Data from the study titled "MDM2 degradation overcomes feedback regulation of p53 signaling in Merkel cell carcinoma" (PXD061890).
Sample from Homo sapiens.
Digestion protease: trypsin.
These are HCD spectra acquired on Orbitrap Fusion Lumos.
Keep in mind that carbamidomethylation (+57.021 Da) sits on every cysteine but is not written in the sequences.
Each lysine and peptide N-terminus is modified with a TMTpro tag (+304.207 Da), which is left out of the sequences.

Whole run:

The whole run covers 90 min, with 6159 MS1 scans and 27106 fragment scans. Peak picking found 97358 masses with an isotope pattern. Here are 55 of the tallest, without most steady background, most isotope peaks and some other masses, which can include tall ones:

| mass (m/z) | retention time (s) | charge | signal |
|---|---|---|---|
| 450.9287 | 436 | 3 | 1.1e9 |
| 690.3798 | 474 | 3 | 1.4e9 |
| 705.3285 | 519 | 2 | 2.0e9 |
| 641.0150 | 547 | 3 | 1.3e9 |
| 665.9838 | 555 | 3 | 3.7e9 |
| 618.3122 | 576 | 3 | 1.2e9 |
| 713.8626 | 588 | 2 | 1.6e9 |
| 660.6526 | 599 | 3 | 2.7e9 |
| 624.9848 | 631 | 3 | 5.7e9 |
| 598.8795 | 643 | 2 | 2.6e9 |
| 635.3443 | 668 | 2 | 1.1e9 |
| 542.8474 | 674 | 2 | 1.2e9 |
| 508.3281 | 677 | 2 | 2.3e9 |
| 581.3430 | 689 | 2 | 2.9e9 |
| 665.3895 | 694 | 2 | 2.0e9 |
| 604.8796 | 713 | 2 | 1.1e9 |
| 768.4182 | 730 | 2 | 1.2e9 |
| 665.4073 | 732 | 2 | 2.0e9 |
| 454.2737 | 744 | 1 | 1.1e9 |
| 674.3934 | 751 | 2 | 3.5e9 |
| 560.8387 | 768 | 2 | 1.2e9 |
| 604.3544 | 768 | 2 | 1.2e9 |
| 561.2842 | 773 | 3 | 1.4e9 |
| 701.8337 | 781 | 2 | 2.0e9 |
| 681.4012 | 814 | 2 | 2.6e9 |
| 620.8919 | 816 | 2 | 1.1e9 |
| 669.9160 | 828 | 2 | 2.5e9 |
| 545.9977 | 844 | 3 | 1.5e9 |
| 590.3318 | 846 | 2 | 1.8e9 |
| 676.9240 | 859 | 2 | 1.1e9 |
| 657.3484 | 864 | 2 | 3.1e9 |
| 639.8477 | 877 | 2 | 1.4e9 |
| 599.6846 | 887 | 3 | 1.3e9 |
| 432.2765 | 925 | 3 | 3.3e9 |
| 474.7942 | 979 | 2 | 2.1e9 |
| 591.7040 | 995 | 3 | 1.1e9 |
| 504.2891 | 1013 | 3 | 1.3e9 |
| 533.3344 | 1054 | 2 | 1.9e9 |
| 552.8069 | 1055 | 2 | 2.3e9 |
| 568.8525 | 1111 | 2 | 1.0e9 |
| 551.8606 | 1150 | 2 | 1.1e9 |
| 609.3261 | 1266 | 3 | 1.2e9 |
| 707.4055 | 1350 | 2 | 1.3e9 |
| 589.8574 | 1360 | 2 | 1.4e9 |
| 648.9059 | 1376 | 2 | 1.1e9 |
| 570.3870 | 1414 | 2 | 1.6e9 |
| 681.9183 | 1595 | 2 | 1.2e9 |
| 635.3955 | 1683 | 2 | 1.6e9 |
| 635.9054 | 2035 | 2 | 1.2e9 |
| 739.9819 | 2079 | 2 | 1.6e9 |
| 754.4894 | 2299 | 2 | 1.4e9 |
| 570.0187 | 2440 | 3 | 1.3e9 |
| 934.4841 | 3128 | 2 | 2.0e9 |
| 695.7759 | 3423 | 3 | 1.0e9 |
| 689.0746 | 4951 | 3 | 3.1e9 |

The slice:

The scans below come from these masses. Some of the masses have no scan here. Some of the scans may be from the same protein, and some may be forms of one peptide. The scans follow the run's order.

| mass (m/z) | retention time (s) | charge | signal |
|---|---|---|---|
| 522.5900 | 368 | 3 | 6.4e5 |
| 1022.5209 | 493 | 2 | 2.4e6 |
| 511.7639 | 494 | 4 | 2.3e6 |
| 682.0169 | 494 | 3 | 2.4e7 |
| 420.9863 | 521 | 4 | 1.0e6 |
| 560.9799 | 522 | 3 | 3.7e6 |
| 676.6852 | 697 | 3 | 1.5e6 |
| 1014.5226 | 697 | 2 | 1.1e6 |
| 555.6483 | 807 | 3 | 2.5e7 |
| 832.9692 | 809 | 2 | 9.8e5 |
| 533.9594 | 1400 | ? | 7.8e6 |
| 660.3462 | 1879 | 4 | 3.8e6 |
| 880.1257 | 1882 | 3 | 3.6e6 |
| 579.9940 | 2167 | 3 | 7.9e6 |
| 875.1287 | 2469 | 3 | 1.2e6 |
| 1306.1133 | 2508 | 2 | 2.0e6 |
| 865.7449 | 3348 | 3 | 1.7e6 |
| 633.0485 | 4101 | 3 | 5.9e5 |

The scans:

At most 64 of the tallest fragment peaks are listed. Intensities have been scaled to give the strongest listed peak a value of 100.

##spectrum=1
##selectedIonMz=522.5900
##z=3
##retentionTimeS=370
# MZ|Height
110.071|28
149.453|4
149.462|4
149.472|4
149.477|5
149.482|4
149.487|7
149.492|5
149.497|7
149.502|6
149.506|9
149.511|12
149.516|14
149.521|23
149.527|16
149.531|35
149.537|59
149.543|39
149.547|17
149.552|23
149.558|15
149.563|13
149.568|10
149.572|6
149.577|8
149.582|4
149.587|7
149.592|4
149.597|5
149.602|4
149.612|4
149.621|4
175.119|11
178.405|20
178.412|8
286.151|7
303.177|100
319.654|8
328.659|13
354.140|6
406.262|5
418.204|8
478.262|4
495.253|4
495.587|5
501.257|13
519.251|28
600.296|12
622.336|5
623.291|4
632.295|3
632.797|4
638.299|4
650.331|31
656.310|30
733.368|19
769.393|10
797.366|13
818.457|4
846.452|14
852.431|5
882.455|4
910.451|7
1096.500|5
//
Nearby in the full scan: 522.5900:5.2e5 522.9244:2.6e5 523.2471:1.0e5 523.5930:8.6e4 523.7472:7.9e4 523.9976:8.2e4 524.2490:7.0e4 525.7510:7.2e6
Peptide call: TDEM(ox)LHTDQR, confident
Protein: AT-rich interactive domain-containing protein 1A (ARID1A, O14497)
Fragment ions: 110.071: imm. H | 175.119: y1 | 286.151: y2-NH3 | 303.177: y2 | 319.654: y5-H2O++ | 328.659: y5++ | 354.140: int(HTD) | 406.262: b1 | 418.204: y3 | 501.257: precursor-CH4SO+++ | 519.251: y4 | 622.336: a3 | 623.291: b8-H2O++ | 632.295: b8++ | 632.797: b8++ 13C | 638.299: y5-H2O | 650.331: b3 | 656.310: y5 | 733.368: b4-CH4SO | 769.393: y6 | 797.366: b4 | 846.452: b5-CH4SO | 852.431: y7-CH4SO | 882.455: a5 | 910.451: b5 | 1096.500: y9-CH4SO

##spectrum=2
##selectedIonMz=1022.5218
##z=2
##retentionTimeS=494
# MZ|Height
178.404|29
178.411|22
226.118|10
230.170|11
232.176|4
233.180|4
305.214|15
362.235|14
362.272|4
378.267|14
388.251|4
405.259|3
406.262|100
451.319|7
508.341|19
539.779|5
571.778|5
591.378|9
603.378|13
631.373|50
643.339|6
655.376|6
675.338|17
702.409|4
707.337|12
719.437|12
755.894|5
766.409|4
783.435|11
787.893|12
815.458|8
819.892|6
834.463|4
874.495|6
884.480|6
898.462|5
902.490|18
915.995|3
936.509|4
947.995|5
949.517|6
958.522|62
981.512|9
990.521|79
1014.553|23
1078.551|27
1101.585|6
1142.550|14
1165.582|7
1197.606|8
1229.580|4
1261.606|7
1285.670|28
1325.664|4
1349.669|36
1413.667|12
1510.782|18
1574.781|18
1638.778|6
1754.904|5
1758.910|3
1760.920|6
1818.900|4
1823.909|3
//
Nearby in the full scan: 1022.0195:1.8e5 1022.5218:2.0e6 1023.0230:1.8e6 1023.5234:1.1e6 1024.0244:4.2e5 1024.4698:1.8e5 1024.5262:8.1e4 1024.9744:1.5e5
Peptide call: TPQPSSPM(ox)DQM(ox)GK, confident
Protein: AT-rich interactive domain-containing protein 1A (ARID1A, O14497)
Fragment ions: 305.214: tag ion | 378.267: a1 | 406.262: b1 | 451.319: y1 | 508.341: y2 | 539.779: y7-CH4SO++ | 571.778: y7++ | 591.378: y3-CH4SO | 603.378: a3 | 631.373: b3 | 655.376: y3 | 675.338: y10-CH4SO++ | 707.337: y10++ | 719.437: y4-CH4SO | 766.409: y4-NH3 | 783.435: y4 | 787.893: y12-CH4SO++ | 815.458: b5 | 819.892: y12++ | 834.463: y5-CH4SO | 874.495: a6 | 884.480: b6-H2O | 898.462: y5 | 902.490: b6 | 990.521: precursor-CH4SO++ | 1078.551: y7-CH4SO | 1142.550: y7 | 1165.582: y8-CH4SO | 1197.606: b9-CH4SO | 1229.580: y8 | 1261.606: b9 | 1325.664: b10-CH4SO | 1349.669: y10-CH4SO | 1413.667: y10 | 1574.781: y12-CH4SO | 1638.778: y12

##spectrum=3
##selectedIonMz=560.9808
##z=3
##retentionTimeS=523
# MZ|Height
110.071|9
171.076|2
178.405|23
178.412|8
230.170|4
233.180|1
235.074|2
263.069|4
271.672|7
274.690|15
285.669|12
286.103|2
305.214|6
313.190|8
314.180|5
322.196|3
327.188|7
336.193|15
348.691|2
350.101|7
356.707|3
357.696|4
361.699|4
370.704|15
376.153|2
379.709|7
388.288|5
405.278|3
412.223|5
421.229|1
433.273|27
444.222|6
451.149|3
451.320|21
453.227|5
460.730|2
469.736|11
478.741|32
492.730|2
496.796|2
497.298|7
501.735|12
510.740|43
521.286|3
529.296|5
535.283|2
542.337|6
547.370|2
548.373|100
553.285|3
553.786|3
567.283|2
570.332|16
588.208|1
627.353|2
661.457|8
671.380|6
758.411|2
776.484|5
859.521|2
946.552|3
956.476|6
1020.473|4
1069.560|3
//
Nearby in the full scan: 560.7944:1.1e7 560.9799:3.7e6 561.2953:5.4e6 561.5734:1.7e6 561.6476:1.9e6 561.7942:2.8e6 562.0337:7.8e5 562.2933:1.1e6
Peptide call: QHTSM(ox)DLPK, confident
Protein: RNA-binding protein 10 (RBM10, P98175)
Fragment ions: 110.071: imm. H | 235.074: int(SM(ox)) | 263.069: int(M(ox)D) | 274.690: y2++ | 285.669: b2++ | 305.214: tag ion | 327.188: b3-H2O++ | 336.193: b3++ | 350.101: int(SM(ox)D) | 370.704: b4-H2O++ | 376.153: int(M(ox)DL) | 379.709: b4++ | 405.278: a1 | 433.273: b1 | 444.222: b5-H2O++ | 451.149: int(TSM(ox)D) | 451.320: y1 | 453.227: b5++ | 501.735: b6-H2O++ | 510.740: b6++ | 542.337: a2 | 548.373: y2 | 567.283: b7++ | 570.332: b2 | 661.457: y3 | 671.380: b3 | 758.411: b4 | 776.484: y4 | 859.521: y5-CH4SO | 946.552: y6-CH4SO | 956.476: b6-CH4SO | 1020.473: b6 | 1069.560: b7-CH4SO

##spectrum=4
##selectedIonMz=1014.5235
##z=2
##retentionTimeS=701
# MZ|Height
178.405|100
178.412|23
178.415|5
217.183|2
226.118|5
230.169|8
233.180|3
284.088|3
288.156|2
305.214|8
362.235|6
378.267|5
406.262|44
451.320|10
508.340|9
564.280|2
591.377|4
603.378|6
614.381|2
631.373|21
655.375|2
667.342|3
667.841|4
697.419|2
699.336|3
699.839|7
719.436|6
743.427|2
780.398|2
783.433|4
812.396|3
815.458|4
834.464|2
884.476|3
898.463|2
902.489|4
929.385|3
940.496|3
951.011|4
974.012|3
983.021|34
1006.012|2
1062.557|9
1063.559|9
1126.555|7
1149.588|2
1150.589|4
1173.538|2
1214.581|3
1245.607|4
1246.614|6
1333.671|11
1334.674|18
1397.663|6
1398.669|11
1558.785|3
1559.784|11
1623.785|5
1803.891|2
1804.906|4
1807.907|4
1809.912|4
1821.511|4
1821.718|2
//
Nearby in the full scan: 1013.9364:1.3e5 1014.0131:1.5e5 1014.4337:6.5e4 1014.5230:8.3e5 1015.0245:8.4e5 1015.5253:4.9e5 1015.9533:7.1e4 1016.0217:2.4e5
Relative to scan 2, the neutral mass is about 16.00 Da lighter. Shared peaks include that scan's b3, b5, b6, y1, y2, y3, y4 and y5. Moved by the same mass, divided by the ion's charge: that scan's b9 to 1245.607, y7 to 1126.555, y10 to 1397.663, y10++ to 699.336.
Peptide call: TPQPSSPMDQM(ox)GK, confident
Protein: AT-rich interactive domain-containing protein 1A (ARID1A, O14497)
Fragment ions: 305.214: tag ion | 378.267: a1 | 406.262: b1 | 451.320: y1 | 508.340: y2 | 591.377: y3-CH4SO | 603.378: a3 | 631.373: b3 | 655.375: y3 | 667.342: y10-CH4SO++ | 667.841: y10-CH4SO++ 13C | 699.336: y10++ | 719.436: y4-CH4SO | 783.433: y4 | 815.458: b5 | 834.464: y5-CH4SO | 884.476: b6-H2O | 898.463: y5 | 902.489: b6 | 1006.012: precursor-NH3++ | 1062.557: y7-CH4SO | 1063.559: y7-CH4SO 13C | 1126.555: y7 | 1149.588: y8-CH4SO | 1245.607: b9 | 1333.671: y10-CH4SO | 1397.663: y10 | 1558.785: y12-CH4SO

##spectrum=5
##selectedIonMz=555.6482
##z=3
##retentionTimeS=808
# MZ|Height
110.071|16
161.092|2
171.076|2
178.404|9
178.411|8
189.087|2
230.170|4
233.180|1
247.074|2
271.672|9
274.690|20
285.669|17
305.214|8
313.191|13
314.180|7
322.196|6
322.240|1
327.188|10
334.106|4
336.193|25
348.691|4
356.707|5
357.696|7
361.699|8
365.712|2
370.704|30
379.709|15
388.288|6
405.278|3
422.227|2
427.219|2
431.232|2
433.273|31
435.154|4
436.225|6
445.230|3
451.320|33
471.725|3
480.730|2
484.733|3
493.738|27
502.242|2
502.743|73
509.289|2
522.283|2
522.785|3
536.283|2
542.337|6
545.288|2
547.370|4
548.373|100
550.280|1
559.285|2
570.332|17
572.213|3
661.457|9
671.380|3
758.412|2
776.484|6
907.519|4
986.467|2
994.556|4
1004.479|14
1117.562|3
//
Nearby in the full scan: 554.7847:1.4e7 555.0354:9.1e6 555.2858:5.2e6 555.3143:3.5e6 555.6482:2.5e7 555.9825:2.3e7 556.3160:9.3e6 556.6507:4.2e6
Relative to scan 3, the neutral mass is about 16.00 Da lighter. Recurring here: scan 3's b3++, b4, b4++, y1, y2, y2++, y3 and y4. Shifted by that mass, divided by the ion's charge: scan 3's b5++ to 445.230, b6 to 1004.479, b6++ to 502.743, b7++ to 559.285.
Peptide call: QHTSMDLPK, confident
Protein: RNA-binding protein 10 (RBM10, P98175)
Fragment ions: 110.071: imm. H | 161.092: int(TS-CO) | 171.076: int(TS-H2O) | 189.087: int(TS) | 247.074: int(MD) | 274.690: y2++ | 285.669: b2++ | 305.214: tag ion | 327.188: b3-H2O++ | 334.106: int(SMD) | 336.193: b3++ | 370.704: b4-H2O++ | 379.709: b4++ | 405.278: a1 | 433.273: b1 | 435.154: int(TSMD) | 436.225: b5-H2O++ | 445.230: b5++ | 451.320: y1 | 493.738: b6-H2O++ | 502.743: b6++ | 542.337: a2 | 548.373: y2 | 550.280: b7-H2O++ | 559.285: b7++ | 570.332: b2 | 661.457: y3 | 671.380: b3 | 758.412: b4 | 776.484: y4 | 907.519: y5 | 986.467: b6-H2O | 994.556: y6 | 1004.479: b6 | 1117.562: b7

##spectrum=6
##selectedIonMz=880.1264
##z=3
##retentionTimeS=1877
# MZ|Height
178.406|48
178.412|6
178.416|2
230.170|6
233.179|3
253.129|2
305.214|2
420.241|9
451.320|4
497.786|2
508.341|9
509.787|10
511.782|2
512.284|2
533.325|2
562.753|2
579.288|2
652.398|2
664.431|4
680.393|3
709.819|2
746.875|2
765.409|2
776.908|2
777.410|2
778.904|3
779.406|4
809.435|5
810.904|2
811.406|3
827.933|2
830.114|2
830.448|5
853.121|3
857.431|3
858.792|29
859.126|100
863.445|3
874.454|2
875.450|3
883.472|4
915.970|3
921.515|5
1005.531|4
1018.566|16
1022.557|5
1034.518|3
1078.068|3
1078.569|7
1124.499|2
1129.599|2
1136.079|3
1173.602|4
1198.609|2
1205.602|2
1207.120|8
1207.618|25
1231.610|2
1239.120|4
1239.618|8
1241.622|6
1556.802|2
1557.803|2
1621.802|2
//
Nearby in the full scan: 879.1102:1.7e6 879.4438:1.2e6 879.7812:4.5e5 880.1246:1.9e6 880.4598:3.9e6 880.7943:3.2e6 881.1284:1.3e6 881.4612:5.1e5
Peptide call: DLFEGRPPM(ox)EQPPCGVGK, confident
Protein: Transcription elongation factor A protein-like 1 (TCEAL1, Q15170)
Fragment ions: 305.214: tag ion | 420.241: b1 | 451.320: y1 | 508.341: y2 | 509.787: y7++ | 511.782: b6++ | 512.284: b6++ 13C | 533.325: b2 | 652.398: a3 | 664.431: y4 | 680.393: b3 | 746.875: b10++ | 809.435: b4 | 810.904: b11++ | 811.406: b11++ 13C | 858.792: precursor-CH4SO+++ | 874.454: precursor-NH3+++ | 921.515: y6 | 1005.531: b6-NH3 | 1018.566: y7 | 1022.557: b6 | 1129.599: y8-NH3 | 1556.802: b11-CH4SO | 1557.803: b11-CH4SO 13C

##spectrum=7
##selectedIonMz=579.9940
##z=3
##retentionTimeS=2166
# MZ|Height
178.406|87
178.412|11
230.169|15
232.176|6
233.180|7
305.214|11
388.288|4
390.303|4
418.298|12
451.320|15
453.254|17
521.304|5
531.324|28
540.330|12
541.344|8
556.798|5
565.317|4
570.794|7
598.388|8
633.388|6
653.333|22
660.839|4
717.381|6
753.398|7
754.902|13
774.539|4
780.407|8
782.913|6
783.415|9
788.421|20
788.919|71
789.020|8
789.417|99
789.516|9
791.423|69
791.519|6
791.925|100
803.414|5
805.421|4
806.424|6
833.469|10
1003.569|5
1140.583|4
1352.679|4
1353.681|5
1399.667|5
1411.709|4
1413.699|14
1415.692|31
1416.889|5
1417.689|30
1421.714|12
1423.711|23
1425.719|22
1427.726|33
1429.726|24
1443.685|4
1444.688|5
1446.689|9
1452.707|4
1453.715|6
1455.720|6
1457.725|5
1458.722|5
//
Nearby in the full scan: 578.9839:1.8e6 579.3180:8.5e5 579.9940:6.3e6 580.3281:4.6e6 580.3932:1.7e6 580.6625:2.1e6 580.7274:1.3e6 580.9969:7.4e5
Peptide call: LTNAEGVEFK and a sodium ion in place of a proton (+21.982 Da), position not fixed by the fragments, tentative
Protein: Signal recognition particle subunit SRP72 (SRP72, O76094), if the peptide is right
Fragment ions: 305.214: tag ion | 390.303: a1 | 418.298: b1 | 451.320: y1 | 453.254: y5++ | 598.388: y2 | 633.388: b3 | 660.839: y9++ | 833.469: b5 | 1140.583: b8

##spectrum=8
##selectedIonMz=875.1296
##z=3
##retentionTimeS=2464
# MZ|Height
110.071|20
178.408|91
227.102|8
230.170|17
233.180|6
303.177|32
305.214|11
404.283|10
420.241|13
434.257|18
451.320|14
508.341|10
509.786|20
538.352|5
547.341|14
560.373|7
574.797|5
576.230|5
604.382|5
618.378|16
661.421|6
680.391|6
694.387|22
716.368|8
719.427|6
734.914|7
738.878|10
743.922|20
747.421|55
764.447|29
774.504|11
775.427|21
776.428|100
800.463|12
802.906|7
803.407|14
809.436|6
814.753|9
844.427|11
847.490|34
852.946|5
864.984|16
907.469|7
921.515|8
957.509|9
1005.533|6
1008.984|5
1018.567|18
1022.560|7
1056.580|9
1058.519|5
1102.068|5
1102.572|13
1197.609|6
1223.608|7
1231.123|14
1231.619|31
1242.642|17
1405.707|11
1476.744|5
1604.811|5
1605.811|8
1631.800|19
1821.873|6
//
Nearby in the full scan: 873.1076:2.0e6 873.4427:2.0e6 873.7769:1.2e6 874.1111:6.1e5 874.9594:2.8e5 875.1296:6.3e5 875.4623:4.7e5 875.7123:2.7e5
Peptide call: DLFEGRPPMEQPPCGVGK as its M+1 isotope, confident
Protein: Transcription elongation factor A protein-like 1 (TCEAL1, Q15170)
Fragment ions: 305.214: tag ion | 420.241: b1 | 451.320: y1 | 508.341: y2 | 509.786: y7++ | 680.391: b3 | 738.878: b10++ | 802.906: b11++ | 803.407: b11++ 13C | 809.436: b4 | 907.469: y14++ | 921.515: y6 | 1005.533: b6-NH3 | 1018.567: y7 | 1022.560: b6 | 1102.068: y17++ | 1102.572: y17++ 13C | 1476.744: b10 | 1604.811: b11 | 1605.811: b11 13C

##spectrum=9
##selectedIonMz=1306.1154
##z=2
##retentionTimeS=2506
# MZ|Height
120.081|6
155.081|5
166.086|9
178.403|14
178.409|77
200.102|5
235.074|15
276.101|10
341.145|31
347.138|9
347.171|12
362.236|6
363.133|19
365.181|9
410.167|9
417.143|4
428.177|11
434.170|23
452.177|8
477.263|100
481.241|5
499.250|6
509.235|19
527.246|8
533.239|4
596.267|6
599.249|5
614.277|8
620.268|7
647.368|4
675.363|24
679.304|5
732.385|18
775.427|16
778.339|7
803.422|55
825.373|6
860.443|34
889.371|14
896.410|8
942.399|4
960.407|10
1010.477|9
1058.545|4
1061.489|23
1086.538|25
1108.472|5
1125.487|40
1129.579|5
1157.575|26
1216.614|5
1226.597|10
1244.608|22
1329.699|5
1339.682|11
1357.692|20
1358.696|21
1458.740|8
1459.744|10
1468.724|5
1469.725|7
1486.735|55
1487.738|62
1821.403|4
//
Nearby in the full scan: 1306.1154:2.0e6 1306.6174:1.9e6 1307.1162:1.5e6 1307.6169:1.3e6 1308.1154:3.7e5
Peptide call: GDPTGAGPEASLEPGADSVSM(ox)QAF, fairly confident
Protein: RNA-binding protein 10 (RBM10, P98175)
Fragment ions: 120.081: imm. F | 155.081: int(GP) | 166.086: y1 | 200.102: int(QA) | 235.074: int(SM(ox)) | 276.101: int(M(ox)Q) | 341.145: int(PGAD) | 347.138: int(M(ox)QA) | 347.171: y3-H2O | 362.236: b1 | 363.133: int(SM(ox)Q) | 365.181: y3 | 428.177: int(PGADS) | 434.170: int(SM(ox)QA) | 477.263: b2 | 481.241: int(PTGAGP) | 527.246: int(PGADSV) | 599.249: y5 | 647.368: a4 | 675.363: b4 | 732.385: b5 | 775.427: a6 | 803.422: b6 | 860.443: b7 | 1058.545: a9 | 1061.489: y11-CH4SO | 1086.538: b9 | 1125.487: y11 | 1129.579: a10 | 1157.575: b10 | 1216.614: a11 | 1226.597: b11-H2O | 1244.608: b11 | 1329.699: a12 | 1339.682: b12-H2O | 1357.692: b12 | 1358.696: b12 13C | 1458.740: a13 | 1459.744: a13 13C | 1468.724: b13-H2O | 1469.725: b13-H2O 13C | 1486.735: b13 | 1487.738: b13 13C

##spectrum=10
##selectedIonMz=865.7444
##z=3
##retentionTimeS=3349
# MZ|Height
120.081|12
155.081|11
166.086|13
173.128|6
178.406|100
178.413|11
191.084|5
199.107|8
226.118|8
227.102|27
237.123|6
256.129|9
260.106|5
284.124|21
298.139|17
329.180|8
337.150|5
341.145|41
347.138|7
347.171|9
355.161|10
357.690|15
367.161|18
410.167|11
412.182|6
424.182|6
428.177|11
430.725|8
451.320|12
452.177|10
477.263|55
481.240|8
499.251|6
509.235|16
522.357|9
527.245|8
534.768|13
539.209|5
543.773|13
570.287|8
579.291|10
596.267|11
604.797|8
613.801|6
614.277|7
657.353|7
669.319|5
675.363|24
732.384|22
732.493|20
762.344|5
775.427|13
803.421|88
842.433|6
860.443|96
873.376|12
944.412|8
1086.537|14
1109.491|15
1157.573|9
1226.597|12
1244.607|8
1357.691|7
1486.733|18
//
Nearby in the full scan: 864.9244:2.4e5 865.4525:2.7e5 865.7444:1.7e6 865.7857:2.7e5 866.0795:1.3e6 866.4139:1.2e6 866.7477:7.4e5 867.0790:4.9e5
Compared with scan 9, this peptide measures about 16.00 Da lighter. Shared peaks include scan 9's b6, b7, b9, b10, b11, b12, b13 and y1. Shifted by that mass: scan 9's y11 to 1109.491.
Peptide call: GDPTGAGPEASLEPGADSVSMQAF, confident
Protein: RNA-binding protein 10 (RBM10, P98175)
Fragment ions: 120.081: imm. F | 155.081: int(GP) | 166.086: y1 | 199.107: int(PT) | 226.118: int(AGP) | 227.102: int(PE) | 237.123: y2 | 256.129: int(PTG) | 260.106: int(MQ) | 284.124: int(GPE) | 298.139: int(PEA) | 341.145: int(PGAD) | 347.138: int(SMQ) | 347.171: y3-H2O | 355.161: int(AGPE) | 428.177: int(PGADS) | 477.263: b2 | 481.240: int(PTGAGP) | 527.245: int(PGADSV) | 657.353: b4-H2O | 675.363: b4 | 732.384: b5 | 775.427: a6 | 803.421: b6 | 842.433: b7-H2O | 860.443: b7 | 1086.537: b9 | 1109.491: y11 | 1157.573: b10 | 1226.597: b11-H2O | 1244.607: b11 | 1357.691: b12 | 1486.733: b13

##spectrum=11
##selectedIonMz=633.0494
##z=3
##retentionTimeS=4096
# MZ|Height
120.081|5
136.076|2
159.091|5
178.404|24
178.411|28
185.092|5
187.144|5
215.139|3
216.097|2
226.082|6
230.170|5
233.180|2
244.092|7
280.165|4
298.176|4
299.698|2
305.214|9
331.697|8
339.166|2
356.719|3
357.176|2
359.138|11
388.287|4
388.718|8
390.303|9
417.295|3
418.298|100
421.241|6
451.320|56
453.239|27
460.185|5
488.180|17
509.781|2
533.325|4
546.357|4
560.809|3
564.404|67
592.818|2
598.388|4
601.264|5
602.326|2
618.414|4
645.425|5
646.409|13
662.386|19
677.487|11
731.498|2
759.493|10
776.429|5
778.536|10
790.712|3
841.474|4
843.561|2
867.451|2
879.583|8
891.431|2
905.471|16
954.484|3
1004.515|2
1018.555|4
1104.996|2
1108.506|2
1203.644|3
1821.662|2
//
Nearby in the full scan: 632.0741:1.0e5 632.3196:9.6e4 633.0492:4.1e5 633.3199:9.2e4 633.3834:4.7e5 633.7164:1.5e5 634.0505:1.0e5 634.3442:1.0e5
Peptide call: IPM(ox)NELTTILK, confident
Protein: Centromere protein N (CENPN, Q96H22)
Fragment ions: 187.144: int(LT-CO) | 215.139: int(LT) | 216.097: int(NE-CO) | 226.082: int(NE-H2O) | 244.092: int(NE) | 305.214: tag ion | 339.166: int(NEL-H2O) | 357.176: int(NEL) | 359.138: int(PM(ox)N) | 390.303: a1 | 418.298: b1 | 451.320: y1 | 488.180: int(PM(ox)NE) | 564.404: y2 | 598.388: b3-CH4SO | 601.264: int(PM(ox)NEL) | 662.386: b3 | 677.487: y3 | 776.429: b4 | 778.536: y4 | 841.474: b5-CH4SO | 879.583: y5 | 905.471: b5 | 1018.555: b6

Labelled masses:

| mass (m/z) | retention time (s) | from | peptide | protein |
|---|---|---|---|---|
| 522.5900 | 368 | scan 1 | TDEM(ox)LHTDQR | ARID1A |
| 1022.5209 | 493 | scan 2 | TPQPSSPM(ox)DQM(ox)GK | ARID1A |
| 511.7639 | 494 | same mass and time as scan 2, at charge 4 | TPQPSSPM(ox)DQM(ox)GK | ARID1A |
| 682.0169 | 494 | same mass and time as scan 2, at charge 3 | TPQPSSPM(ox)DQM(ox)GK | ARID1A |
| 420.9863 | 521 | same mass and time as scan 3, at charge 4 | QHTSM(ox)DLPK | RBM10 |
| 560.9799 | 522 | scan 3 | QHTSM(ox)DLPK | RBM10 |
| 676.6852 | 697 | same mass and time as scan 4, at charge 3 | TPQPSSPMDQM(ox)GK | ARID1A |
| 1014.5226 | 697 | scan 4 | TPQPSSPMDQM(ox)GK | ARID1A |
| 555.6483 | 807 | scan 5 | QHTSMDLPK | RBM10 |
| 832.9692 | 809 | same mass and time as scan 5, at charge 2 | QHTSMDLPK | RBM10 |
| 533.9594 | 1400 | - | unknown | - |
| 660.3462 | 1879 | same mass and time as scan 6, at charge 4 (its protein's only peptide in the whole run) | DLFEGRPPM(ox)EQPPCGVGK | TCEAL1 (rests on one peptide) |
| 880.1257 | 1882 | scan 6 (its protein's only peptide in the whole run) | DLFEGRPPM(ox)EQPPCGVGK | TCEAL1 (rests on one peptide) |
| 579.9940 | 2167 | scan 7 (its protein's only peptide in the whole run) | LTNAEGVEFK + a sodium ion in place of a proton (+21.982 Da) (site open) (only a guess) | SRP72, if the peptide is right (rests on one peptide) |
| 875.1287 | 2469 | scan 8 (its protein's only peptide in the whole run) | DLFEGRPPMEQPPCGVGK as its M+1 isotope | TCEAL1 (rests on one peptide) |
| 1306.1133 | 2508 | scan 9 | GDPTGAGPEASLEPGADSVSM(ox)QAF | RBM10 |
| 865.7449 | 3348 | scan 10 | GDPTGAGPEASLEPGADSVSMQAF | RBM10 |
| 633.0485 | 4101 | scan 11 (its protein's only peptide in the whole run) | IPM(ox)NELTTILK | CENPN (rests on one peptide) |

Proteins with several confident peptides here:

- Scans 1, 2 and 4: 2 peptides of AT-rich interactive domain-containing protein 1A (ARID1A, O14497). These scans cover residues 377-389 and 1529-1538 of its 2285 residues.
- Scans 3, 5, 9 and 10: 2 peptides of RNA-binding protein 10 (RBM10, P98175). These scans cover residues 473-496 and 707-715 of its 930 residues.